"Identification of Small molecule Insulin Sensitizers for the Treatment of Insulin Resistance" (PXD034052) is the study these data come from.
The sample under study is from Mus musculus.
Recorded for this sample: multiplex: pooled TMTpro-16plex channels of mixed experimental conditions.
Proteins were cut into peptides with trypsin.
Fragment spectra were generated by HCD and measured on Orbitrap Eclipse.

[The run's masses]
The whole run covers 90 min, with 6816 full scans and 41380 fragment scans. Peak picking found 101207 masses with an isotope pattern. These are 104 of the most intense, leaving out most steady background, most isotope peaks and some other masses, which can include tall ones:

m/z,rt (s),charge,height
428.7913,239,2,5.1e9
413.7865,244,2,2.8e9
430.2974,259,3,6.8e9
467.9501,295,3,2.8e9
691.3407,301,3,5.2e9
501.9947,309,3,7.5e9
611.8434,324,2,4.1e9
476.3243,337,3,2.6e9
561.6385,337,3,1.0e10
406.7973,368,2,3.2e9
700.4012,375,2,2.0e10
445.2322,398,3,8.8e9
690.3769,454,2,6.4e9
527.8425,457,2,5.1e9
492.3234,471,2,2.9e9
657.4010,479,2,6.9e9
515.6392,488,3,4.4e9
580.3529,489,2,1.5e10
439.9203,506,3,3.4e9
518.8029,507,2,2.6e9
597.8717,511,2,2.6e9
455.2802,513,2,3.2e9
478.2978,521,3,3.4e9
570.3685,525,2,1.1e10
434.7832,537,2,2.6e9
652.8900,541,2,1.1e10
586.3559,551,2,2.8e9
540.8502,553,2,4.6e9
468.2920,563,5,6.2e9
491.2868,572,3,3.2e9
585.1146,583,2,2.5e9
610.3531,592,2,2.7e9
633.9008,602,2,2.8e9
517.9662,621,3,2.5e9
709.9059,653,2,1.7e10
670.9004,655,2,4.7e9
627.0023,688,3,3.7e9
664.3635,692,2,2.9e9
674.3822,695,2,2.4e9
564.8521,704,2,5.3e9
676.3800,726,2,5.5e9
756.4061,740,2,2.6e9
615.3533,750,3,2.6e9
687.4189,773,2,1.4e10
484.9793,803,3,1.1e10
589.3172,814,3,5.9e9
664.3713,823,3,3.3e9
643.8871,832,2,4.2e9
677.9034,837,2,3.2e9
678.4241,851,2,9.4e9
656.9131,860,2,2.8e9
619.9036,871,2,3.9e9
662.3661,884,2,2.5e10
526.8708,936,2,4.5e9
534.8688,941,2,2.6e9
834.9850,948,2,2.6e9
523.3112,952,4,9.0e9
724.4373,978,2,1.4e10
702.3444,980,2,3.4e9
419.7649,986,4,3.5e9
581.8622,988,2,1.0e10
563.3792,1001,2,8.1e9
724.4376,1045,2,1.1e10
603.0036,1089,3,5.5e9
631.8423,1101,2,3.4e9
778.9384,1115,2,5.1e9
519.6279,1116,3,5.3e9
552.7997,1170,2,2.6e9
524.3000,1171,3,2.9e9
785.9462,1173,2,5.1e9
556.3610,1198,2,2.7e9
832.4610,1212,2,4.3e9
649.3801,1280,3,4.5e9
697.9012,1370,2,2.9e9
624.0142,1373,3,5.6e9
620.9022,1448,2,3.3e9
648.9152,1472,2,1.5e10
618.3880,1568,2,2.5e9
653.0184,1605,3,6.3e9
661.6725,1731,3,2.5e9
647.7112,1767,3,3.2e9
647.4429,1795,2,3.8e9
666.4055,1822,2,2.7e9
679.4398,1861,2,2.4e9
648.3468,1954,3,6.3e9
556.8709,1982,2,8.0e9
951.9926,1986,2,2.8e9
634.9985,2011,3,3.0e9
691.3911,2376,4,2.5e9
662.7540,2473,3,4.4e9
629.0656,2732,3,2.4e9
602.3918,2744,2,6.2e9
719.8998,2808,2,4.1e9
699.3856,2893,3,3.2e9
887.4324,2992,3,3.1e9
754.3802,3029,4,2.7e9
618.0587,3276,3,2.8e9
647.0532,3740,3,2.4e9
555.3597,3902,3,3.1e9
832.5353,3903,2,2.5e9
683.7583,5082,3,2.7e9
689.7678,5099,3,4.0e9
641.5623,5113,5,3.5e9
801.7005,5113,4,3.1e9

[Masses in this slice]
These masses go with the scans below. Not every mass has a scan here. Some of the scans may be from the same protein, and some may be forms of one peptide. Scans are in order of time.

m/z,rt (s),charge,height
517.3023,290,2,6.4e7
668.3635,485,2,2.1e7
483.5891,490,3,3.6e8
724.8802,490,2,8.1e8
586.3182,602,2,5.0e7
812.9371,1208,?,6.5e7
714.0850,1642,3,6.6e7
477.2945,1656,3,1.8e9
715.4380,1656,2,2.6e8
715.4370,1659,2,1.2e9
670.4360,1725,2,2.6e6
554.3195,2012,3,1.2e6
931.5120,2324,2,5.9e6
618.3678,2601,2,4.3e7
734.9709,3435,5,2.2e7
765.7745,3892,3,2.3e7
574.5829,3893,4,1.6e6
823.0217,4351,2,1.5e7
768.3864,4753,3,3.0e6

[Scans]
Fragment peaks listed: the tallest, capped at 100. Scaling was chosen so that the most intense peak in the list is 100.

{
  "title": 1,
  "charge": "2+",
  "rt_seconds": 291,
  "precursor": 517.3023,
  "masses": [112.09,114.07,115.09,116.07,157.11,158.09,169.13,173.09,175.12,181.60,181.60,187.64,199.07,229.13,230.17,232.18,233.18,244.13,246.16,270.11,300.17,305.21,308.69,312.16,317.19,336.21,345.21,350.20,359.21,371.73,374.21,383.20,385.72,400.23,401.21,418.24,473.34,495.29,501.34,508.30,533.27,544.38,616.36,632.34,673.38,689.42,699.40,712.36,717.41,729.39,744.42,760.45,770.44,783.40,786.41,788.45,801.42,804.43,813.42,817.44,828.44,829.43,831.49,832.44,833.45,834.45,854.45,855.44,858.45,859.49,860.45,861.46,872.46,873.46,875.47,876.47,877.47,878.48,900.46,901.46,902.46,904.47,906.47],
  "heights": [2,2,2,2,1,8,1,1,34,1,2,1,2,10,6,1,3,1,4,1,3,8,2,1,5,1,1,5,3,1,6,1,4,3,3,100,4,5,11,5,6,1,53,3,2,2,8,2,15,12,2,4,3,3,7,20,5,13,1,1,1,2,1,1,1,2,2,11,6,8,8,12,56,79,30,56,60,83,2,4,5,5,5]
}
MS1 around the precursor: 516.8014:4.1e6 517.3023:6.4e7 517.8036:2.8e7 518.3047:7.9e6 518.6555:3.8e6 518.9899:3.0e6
Peak assignments:
  175.12 y1
  246.16 y2
  317.19 y3
  418.24 y4
  533.27 y5
  632.34 y6
  501.34 b2
  616.36 b3
  717.41 b4
  788.45 b5
  859.49 b6
  157.11 y1-H2O
  158.09 y1-NH3
  229.13 y2-NH3
  300.17 y3-NH3
  400.23 y4-H2O
  401.21 y4-NH3
  699.40 b4-H2O
  770.44 b5-H2O
  473.34 a2
  689.42 a4
  760.45 a5
  831.49 a6
  508.30 parent-H2O++
  244.13 int. TAA
  112.09 imm R-NH3
  305.21 tag ion
Best hit: [TMTpro]-PVDTAAR (near certain)

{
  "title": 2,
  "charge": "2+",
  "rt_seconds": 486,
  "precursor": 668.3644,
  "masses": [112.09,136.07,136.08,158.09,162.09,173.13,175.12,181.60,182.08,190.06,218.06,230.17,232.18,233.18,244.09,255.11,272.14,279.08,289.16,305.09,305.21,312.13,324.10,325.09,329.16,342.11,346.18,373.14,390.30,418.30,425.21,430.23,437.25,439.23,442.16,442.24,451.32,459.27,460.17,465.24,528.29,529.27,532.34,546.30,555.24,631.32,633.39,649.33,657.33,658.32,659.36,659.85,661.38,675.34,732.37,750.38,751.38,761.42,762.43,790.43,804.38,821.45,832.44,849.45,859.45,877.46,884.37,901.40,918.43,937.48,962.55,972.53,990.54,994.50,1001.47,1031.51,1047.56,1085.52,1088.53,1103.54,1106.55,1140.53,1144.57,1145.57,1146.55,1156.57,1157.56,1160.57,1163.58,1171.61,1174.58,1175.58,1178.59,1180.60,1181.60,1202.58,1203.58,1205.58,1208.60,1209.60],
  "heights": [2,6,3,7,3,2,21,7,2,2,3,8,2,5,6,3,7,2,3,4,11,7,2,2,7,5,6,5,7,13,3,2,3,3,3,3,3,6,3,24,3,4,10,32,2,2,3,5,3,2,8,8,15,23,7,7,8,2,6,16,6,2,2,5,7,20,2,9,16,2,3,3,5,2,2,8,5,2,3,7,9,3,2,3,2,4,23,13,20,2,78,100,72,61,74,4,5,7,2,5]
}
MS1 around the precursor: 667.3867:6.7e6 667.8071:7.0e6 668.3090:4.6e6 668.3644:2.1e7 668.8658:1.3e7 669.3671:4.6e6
Peak assignments:
  175.12 y1
  289.16 y2
  346.18 y3
  459.27 y4
  546.30 y5
  675.34 y6
  804.38 y7
  918.43 y8
  418.30 b1
  532.34 b2
  661.38 b3
  790.43 b4
  877.46 b5
  990.54 b6
  1047.56 b7
  158.09 y1-NH3
  272.14 y2-NH3
  329.16 y3-NH3
  442.24 y4-NH3
  528.29 y5-H2O
  529.27 y5-NH3
  657.33 y6-H2O
  658.32 y6-NH3
  901.40 y8-NH3
  859.45 b5-H2O
  972.53 b6-H2O
  390.30 a1
  633.39 a3
  762.43 a4
  962.55 a6
  659.36 parent-H2O++
  659.85 parent-NH3++
  373.14 int. NEE
  460.17 int. NEES
  112.09 imm R-NH3
  305.21 tag ion
Best hit: [TMTpro]-LNEESLGNR (near certain)

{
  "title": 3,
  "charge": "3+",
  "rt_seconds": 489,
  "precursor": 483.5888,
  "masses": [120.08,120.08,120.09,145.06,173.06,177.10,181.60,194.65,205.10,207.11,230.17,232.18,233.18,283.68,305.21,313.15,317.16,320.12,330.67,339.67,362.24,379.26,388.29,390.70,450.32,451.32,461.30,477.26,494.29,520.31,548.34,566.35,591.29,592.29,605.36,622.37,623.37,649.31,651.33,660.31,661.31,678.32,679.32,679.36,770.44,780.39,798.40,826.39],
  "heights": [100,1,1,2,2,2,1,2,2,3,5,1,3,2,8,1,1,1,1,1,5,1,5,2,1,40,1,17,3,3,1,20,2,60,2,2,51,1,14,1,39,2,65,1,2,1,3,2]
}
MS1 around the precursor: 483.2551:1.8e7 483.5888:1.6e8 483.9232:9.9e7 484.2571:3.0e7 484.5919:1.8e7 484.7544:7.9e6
Peak assignments:
  451.32 y1
  566.35 y2
  283.68 y2++
  623.37 y3
  770.44 y4
  362.24 b1
  477.26 b2
  592.29 b3
  679.32 b4
  826.39 b5
  548.34 y2-H2O
  605.36 y3-H2O
  661.31 b4-H2O
  651.33 a4
  798.40 a5
  145.06 int. GD-CO
  173.06 int. GD
  177.10 int. FG-CO
  205.10 int. FG
  320.12 int. FGD
  120.08 imm F
  305.21 tag ion
Best hit: [TMTpro]-GDDSFGDK[TMTpro] (near certain)

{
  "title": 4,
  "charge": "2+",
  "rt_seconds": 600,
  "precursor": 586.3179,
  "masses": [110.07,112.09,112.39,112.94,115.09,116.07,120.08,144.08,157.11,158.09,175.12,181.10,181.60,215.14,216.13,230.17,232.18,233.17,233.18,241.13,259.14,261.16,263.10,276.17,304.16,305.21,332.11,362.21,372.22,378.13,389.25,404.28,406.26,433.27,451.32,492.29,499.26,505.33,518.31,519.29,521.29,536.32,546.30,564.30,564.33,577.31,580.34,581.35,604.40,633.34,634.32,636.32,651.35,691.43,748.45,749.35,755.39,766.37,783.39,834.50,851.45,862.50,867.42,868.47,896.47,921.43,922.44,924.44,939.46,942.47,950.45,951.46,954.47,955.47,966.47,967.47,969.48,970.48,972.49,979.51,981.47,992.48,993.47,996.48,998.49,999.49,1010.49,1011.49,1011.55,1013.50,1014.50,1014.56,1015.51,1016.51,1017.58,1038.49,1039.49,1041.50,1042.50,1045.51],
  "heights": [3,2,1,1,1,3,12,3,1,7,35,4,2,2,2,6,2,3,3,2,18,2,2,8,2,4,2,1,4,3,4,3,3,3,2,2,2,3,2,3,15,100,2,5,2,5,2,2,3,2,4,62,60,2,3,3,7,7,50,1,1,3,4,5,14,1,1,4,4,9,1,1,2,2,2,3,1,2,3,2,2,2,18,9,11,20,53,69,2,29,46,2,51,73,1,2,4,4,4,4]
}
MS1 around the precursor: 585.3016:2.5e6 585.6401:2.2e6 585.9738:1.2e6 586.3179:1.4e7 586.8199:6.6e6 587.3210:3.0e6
Peak assignments:
  175.12 y1
  276.17 y2
  389.25 y3
  536.32 y4
  651.35 y5
  766.37 y6
  406.26 b1
  521.29 b2
  636.32 b3
  783.39 b4
  896.47 b5
  157.11 y1-H2O
  158.09 y1-NH3
  259.14 y2-NH3
  372.22 y3-NH3
  518.31 y4-H2O
  519.29 y4-NH3
  633.34 y5-H2O
  634.32 y5-NH3
  749.35 y6-NH3
  979.51 b6-H2O
  755.39 a4
  868.47 a5
  577.31 parent-H2O++
  215.14 int. IT
  233.17 int. FI-CO
  261.16 int. FI
  263.10 int. DF
  362.21 int. FIT
  378.13 int. DDF
  112.09 imm R-NH3
  120.08 imm F
  305.21 tag ion
Best hit: [TMTpro]-TDDFITR (near certain)

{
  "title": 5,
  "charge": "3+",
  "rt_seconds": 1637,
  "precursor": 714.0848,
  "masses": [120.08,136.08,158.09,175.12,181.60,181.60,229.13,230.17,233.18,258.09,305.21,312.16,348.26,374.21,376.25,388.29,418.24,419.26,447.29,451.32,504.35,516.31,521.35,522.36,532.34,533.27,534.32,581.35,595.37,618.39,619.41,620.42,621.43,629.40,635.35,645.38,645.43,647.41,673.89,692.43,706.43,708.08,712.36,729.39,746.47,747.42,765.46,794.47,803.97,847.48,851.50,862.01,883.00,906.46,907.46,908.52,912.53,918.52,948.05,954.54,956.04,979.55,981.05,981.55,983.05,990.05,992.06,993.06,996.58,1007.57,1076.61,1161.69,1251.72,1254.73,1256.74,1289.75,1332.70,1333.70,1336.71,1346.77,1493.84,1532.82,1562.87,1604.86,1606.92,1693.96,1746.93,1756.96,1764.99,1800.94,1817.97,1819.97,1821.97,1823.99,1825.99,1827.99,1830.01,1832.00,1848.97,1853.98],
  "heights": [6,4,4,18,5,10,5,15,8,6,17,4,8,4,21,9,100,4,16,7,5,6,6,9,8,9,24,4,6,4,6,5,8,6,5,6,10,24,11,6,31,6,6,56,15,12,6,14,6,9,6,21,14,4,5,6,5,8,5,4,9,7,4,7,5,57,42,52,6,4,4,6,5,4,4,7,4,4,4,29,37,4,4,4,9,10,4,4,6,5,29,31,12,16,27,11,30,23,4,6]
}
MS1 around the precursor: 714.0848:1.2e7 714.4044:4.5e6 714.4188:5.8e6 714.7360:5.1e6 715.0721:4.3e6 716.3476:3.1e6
Against scan 1, the neutral mass is about 1106.64 Da heavier. The peaks in common include scan 1's y1, y4 and y5.
Peak assignments:
  175.12 y1
  418.24 y4
  533.27 y5
  729.39 y7
  1161.69 y8
  581.35 y8++
  1289.75 y10
  645.38 y10++
  1346.77 y11
  673.89 y11++
  1493.84 y12
  747.42 y12++
  1606.92 y13
  803.97 y13++
  1693.96 y14
  847.48 y14++
  1764.99 y15
  883.00 y15++
  376.25 b1
  447.29 b2
  534.32 b3
  647.41 b4
  794.47 b5
  851.50 b6
  908.52 b7
  979.55 b8
  706.43 b9++
  862.01 b12++
  912.53 b13++
  948.05 b14++
  158.09 y1-NH3
  229.13 y2-NH3
  712.36 y7-NH3
  516.31 b3-H2O
  629.40 b4-H2O
  348.26 a1
  619.41 a4
  708.08 parent-H2O+++
  312.16 int. PVD
  504.35 int. AK[TMTpro]
  618.39 int. GGAK[TMTpro]
  120.08 imm F
  305.21 tag ion
Best hit: [TMTpro]-AASIFGGAK[TMTpro]PVDTAAR (near certain)

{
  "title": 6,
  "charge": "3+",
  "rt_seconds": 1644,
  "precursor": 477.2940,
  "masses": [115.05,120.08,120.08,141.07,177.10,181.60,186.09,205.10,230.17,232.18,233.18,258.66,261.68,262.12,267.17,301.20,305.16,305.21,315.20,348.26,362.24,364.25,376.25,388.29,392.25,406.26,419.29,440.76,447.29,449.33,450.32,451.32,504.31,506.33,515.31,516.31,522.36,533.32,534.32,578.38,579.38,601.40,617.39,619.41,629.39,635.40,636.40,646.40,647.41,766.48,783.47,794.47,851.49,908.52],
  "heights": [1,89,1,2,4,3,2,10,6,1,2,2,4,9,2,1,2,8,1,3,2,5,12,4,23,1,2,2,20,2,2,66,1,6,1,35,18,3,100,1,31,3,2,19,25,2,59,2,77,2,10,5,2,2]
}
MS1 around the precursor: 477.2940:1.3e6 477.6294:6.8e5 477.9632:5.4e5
Compared with scan 5, this peptide measures about 710.37 Da lighter. The peaks in common include scan 5's b1, b2, b3, b4, b5, b6 and b7. Moved by the same mass: that scan's y8 to 451.32 (y1 here), y10 to 579.38 (y3 here), y11 to 636.40 (y4 here), y12 to 783.47 (y5 here).
Peak assignments:
  451.32 y1
  522.36 y2
  261.68 y2++
  579.38 y3
  636.40 y4
  783.47 y5
  376.25 b1
  447.29 b2
  534.32 b3
  647.41 b4
  794.47 b5
  851.49 b6
  908.52 b7
  516.31 b3-H2O
  629.39 b4-H2O
  348.26 a1
  419.29 a2
  506.33 a3
  619.41 a4
  766.48 a5
  115.05 int. GG
  177.10 int. FG-CO
  186.09 int. GGA
  205.10 int. FG
  262.12 int. FGG
  120.08 imm F
  305.21 tag ion
Best hit: [TMTpro]-AASIFGGAK[TMTpro] (near certain)

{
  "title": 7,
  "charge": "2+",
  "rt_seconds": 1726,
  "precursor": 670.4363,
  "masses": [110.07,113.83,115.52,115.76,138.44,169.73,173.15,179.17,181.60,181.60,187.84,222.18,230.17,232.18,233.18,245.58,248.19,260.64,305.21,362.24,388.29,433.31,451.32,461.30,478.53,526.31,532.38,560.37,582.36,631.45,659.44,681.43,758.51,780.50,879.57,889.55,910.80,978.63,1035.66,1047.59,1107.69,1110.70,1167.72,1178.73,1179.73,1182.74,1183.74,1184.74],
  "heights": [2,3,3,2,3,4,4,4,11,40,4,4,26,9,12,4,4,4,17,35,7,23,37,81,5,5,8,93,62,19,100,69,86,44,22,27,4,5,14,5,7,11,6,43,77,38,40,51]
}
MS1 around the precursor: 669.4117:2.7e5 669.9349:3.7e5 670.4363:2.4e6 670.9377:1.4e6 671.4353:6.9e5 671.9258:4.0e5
Peak assignments:
  451.32 y1
  582.36 y2
  681.43 y3
  780.50 y4
  879.57 y5
  978.63 y6
  362.24 b1
  461.30 b2
  560.37 b3
  659.44 b4
  758.51 b5
  889.55 b6
  433.31 a2
  532.38 a3
  631.45 a4
  305.21 tag ion
Best hit: [TMTpro]-GVVVVMK[TMTpro] (near certain)

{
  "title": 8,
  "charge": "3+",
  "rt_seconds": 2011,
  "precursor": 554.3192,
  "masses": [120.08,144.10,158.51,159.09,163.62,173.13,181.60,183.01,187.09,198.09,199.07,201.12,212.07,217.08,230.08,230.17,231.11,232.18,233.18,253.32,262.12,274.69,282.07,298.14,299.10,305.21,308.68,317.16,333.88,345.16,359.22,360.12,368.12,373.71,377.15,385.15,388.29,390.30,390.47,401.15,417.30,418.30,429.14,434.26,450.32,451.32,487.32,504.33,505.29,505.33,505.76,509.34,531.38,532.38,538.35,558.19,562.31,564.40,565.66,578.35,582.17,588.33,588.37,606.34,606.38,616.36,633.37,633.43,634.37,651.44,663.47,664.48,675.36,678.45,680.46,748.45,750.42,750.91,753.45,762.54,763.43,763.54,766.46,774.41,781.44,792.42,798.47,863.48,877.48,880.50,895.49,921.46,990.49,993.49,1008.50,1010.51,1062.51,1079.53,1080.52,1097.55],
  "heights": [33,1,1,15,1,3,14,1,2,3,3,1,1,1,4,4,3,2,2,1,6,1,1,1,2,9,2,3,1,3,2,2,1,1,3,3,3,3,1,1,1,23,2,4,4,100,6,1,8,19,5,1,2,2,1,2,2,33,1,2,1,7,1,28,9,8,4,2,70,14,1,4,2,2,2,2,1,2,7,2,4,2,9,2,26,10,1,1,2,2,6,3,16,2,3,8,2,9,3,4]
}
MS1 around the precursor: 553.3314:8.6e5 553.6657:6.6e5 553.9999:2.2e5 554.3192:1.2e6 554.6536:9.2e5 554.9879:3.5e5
Peak assignments:
  451.32 y1
  564.40 y2
  651.44 y3
  766.46 y4
  880.50 y5
  418.30 b1
  505.33 b2
  634.37 b3
  781.44 b4
  895.49 b5
  1010.51 b6
  1097.55 b7
  633.43 y3-H2O
  748.45 y4-H2O
  863.48 y5-NH3
  487.32 b2-H2O
  616.36 b3-H2O
  763.43 b4-H2O
  877.48 b5-H2O
  993.49 b6-NH3
  1079.53 b7-H2O
  1080.52 b7-NH3
  390.30 a1
  606.38 a3
  753.45 a4
  173.13 int. SL-CO
  199.07 int. SE-H2O
  201.12 int. SL
  217.08 int. SE
  230.08 int. ND
  262.12 int. FN
  377.15 int. FND
  120.08 imm F
  305.21 tag ion
Best hit: [TMTpro]-LSEFNDSLK[TMTpro] (near certain)

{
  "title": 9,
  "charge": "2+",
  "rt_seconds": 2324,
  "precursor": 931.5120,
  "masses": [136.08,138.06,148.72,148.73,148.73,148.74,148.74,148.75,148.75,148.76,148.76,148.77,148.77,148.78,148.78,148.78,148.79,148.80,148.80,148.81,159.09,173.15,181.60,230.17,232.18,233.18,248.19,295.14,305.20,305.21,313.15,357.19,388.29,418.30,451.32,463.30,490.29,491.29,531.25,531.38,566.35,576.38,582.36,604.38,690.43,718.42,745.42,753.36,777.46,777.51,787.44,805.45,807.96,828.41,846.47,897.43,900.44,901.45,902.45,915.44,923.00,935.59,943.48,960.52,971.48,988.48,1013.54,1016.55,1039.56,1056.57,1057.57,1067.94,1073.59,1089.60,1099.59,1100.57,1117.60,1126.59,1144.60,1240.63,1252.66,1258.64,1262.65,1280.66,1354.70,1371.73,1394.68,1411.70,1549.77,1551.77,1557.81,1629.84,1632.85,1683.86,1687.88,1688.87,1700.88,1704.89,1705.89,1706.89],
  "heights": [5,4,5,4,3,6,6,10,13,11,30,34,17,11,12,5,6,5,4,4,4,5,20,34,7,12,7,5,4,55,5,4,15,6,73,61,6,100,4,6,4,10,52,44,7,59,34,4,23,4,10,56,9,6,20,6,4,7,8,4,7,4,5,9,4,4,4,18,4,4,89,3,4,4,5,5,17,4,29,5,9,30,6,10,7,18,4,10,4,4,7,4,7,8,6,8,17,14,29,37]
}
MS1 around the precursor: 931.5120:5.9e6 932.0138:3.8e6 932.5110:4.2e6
Peak assignments:
  451.32 y1
  582.36 y2
  745.42 y3
  846.47 y4
  960.52 y5
  1057.57 y6
  1144.60 y7
  1258.64 y8
  1371.73 y9
  491.29 b1
  604.38 b2
  718.42 b3
  805.45 b4
  1016.55 b6
  1117.60 b7
  1280.66 b8
  1411.70 b9
  943.48 y5-NH3
  1039.56 y6-H2O
  1126.59 y7-H2O
  1240.63 y8-H2O
  1354.70 y9-NH3
  787.44 b4-H2O
  1099.59 b7-H2O
  1100.57 b7-NH3
  1262.65 b8-H2O
  1394.68 b9-NH3
  463.30 a1
  576.38 a2
  690.43 a3
  777.46 a4
  1089.60 a7
  1252.66 a8
  923.00 parent-NH3++
  295.14 int. PNT-H2O
  313.15 int. PNT
  136.08 imm Y
  159.09 imm W
  305.21 tag ion
Best hit: [TMTpro]-WLNSPNTYMK[TMTpro] (near certain)

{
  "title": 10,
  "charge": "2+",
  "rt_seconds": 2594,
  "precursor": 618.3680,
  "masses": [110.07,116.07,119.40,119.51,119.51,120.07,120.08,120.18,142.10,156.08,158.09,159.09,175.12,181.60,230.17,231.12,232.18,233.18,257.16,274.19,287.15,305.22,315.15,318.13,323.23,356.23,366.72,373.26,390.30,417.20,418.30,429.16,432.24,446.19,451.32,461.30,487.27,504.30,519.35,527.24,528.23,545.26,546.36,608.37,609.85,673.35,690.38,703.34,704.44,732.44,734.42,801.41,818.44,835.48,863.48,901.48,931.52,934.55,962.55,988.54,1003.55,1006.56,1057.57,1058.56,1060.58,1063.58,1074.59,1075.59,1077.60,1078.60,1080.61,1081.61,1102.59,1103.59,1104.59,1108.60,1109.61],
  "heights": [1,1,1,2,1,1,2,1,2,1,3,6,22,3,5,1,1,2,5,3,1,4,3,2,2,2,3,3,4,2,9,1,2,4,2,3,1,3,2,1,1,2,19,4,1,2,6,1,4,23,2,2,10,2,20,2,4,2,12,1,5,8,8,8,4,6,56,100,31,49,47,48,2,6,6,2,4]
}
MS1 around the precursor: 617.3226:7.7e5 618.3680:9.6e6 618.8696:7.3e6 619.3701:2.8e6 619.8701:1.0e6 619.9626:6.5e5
Peak assignments:
  175.12 y1
  274.19 y2
  373.26 y3
  504.30 y4
  690.38 y5
  818.44 y6
  418.30 b1
  546.36 b2
  732.44 b3
  863.48 b4
  962.55 b5
  158.09 y1-NH3
  257.16 y2-NH3
  356.23 y3-NH3
  487.27 y4-NH3
  673.35 y5-NH3
  801.41 y6-NH3
  390.30 a1
  704.44 a3
  835.48 a4
  934.55 a5
  609.85 parent-NH3++
  417.20 int. WMV
  446.19 int. QWM
  545.26 int. QWMV
  159.09 imm W
  305.22 tag ion
Best hit: [TMTpro]-LQWMVVR (near certain)

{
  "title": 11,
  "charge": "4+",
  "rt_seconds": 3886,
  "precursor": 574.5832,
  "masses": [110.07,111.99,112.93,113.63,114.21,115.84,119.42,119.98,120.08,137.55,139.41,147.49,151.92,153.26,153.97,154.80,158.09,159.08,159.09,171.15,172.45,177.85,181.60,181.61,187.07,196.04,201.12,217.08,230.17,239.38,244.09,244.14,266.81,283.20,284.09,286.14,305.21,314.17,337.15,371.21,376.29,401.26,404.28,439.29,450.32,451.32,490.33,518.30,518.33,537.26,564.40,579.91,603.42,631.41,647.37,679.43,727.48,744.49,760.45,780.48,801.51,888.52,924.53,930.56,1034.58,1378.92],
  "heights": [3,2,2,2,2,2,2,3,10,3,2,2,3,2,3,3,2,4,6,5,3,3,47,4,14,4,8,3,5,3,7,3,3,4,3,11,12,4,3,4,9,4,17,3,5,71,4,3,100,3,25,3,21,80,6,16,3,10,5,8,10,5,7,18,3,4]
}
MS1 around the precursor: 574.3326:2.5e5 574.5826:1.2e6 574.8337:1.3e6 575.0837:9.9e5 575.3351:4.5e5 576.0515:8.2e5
Peak assignments:
  451.32 y1
  564.40 y2
  679.43 y3
  780.48 y4
  924.53 y6
  404.28 b1
  518.33 b2
  631.41 b3
  744.49 b4
  801.51 b5
  930.56 b6
  1034.58 y7-H2O
  376.29 a1
  490.33 a2
  603.42 a3
  159.08 int. GE-CO
  187.07 int. GE
  217.08 int. TD
  244.09 int. DQ
  286.14 int. GEV
  314.17 int. VVD
  305.21 tag ion
Best hit: [TMTpro]-VNIIGEVVDQGSTDLK[TMTpro] (near certain)

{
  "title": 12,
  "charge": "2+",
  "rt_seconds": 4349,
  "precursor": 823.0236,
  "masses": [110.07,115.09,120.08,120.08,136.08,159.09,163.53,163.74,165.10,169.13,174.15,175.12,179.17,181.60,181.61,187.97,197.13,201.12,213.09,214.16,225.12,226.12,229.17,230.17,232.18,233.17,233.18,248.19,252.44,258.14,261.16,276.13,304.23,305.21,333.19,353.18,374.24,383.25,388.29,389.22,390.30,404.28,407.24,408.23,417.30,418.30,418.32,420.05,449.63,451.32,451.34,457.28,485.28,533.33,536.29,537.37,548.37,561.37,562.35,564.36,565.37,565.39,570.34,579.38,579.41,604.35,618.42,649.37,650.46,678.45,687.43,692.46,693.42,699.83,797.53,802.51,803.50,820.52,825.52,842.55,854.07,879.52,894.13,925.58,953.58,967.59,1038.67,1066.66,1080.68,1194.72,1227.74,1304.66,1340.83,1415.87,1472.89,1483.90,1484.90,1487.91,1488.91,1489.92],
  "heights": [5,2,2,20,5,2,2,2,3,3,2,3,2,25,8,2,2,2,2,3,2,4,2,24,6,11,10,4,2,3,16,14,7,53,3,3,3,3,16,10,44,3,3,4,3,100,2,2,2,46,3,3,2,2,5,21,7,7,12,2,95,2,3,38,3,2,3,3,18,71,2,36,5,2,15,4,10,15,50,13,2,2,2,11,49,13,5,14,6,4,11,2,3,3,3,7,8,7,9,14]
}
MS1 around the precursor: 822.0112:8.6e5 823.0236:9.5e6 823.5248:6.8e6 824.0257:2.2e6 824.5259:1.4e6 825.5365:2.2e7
Peak assignments:
  451.32 y1
  579.38 y2
  692.46 y3
  820.52 y4
  967.59 y5
  1080.68 y6
  1227.74 y7
  418.30 b1
  565.37 b2
  678.45 b3
  825.52 b4
  953.58 b5
  1066.66 b6
  1194.72 b7
  561.37 y2-H2O
  562.35 y2-NH3
  802.51 y4-H2O
  803.50 y4-NH3
  390.30 a1
  537.37 a2
  650.46 a3
  797.53 a4
  925.58 a5
  1038.67 a6
  233.17 int. FL-CO
  261.16 int. FL
  276.13 int. FQ
  389.22 int. LFQ
  408.23 int. FLF
  536.29 int. FLFQ
  120.08 imm F
  305.21 tag ion
Best hit: [TMTpro]-LFLFQIQK[TMTpro] (near certain)

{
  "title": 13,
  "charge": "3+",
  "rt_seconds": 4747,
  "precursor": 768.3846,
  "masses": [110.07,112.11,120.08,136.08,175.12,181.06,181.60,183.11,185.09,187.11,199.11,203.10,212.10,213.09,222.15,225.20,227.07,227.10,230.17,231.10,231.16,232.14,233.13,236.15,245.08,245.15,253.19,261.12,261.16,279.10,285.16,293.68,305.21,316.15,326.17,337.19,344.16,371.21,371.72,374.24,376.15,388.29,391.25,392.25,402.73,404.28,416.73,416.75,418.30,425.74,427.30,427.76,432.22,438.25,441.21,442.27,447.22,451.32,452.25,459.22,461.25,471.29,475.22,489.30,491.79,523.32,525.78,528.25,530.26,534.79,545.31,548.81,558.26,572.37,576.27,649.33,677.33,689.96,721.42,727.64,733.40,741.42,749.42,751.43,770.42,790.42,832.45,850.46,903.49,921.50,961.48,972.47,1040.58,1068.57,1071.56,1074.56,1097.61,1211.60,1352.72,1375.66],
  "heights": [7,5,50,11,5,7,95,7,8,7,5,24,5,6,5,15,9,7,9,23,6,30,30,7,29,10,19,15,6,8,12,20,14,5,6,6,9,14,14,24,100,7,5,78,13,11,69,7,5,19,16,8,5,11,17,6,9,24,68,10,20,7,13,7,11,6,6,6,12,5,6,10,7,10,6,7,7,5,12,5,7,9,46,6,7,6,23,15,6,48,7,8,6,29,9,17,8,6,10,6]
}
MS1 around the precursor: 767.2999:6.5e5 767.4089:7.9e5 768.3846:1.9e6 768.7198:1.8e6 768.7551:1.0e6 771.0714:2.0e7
Peak assignments:
  392.25 b1
  489.30 b2
  749.42 b4
  850.46 b5
  921.50 b6
  1068.57 b7
  1352.72 b10
  245.08 y2-H2O
  471.29 b2-H2O
  832.45 b5-H2O
  903.49 b6-H2O
  721.42 a4
  1040.58 a7
  285.16 int. LGN
  316.15 int. DVT
  376.15 int. PYD
  432.22 int. FLGN
  459.22 int. PPYT
  475.22 int. PYDV
  530.26 int. PPYTA
  576.27 int. PYDVT
  677.33 int. PPYTAF
  120.08 imm F
  136.08 imm Y
  305.21 tag ion
Best hit: [TMTpro]-SPPYTAFLGNLPYDVTED (very likely)

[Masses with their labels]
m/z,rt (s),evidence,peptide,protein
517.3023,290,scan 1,[TMTpro]-PVDTAAR,Eif4b
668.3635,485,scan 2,[TMTpro]-LNEESLGNR,Eif4b
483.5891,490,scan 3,[TMTpro]-GDDSFGDK[TMTpro],Eif4b
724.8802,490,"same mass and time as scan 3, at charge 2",[TMTpro]-GDDSFGDK[TMTpro],Eif4b
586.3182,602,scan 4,[TMTpro]-TDDFITR,Zftraf1
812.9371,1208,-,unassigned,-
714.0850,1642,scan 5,[TMTpro]-AASIFGGAK[TMTpro]PVDTAAR,Eif4b
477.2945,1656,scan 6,[TMTpro]-AASIFGGAK[TMTpro],Eif4b
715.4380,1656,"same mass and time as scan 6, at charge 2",[TMTpro]-AASIFGGAK[TMTpro],Eif4b
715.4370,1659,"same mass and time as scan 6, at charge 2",[TMTpro]-AASIFGGAK[TMTpro],Eif4b
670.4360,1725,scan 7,[TMTpro]-GVVVVMK[TMTpro],Rpl28
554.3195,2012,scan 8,[TMTpro]-LSEFNDSLK[TMTpro],Lzic
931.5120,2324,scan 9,[TMTpro]-WLNSPNTYMK[TMTpro],Add3
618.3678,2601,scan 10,[TMTpro]-LQWMVVR,Rpl28
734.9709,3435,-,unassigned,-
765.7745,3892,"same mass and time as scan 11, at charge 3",[TMTpro]-VNIIGEVVDQGSTDLK[TMTpro],Add3
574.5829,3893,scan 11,[TMTpro]-VNIIGEVVDQGSTDLK[TMTpro],Add3
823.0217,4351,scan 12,[TMTpro]-LFLFQIQK[TMTpro],Zftraf1
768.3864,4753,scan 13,[TMTpro]-SPPYTAFLGNLPYDVTED,Eif4b

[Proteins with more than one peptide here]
- Scans 1, 2, 3, 5, 6 and 13: 6 peptides of Eukaryotic translation initiation factor 4B (Eif4b, Q8BGD9). These scans cover residues 93-110, 156-164, 216-223 and 357-372 of its 611 residues.
- Scans 4 and 12: 2 peptides of Zinc finger TRAF-type-containing protein 1 (Zftraf1, P0DW87). These scans cover residues 278-284 and 392-399 of its 399 residues.
- Scans 7 and 10: 2 peptides of Large ribosomal subunit protein eL28 (Rpl28, P41105). These scans cover residues 5-11 and 59-65 of its 137 residues.
- Scans 9 and 11: 2 peptides of Gamma-adducin (Add3, Q9QYB5). These scans cover residues 192-207 and 439-448 of its 706 residues.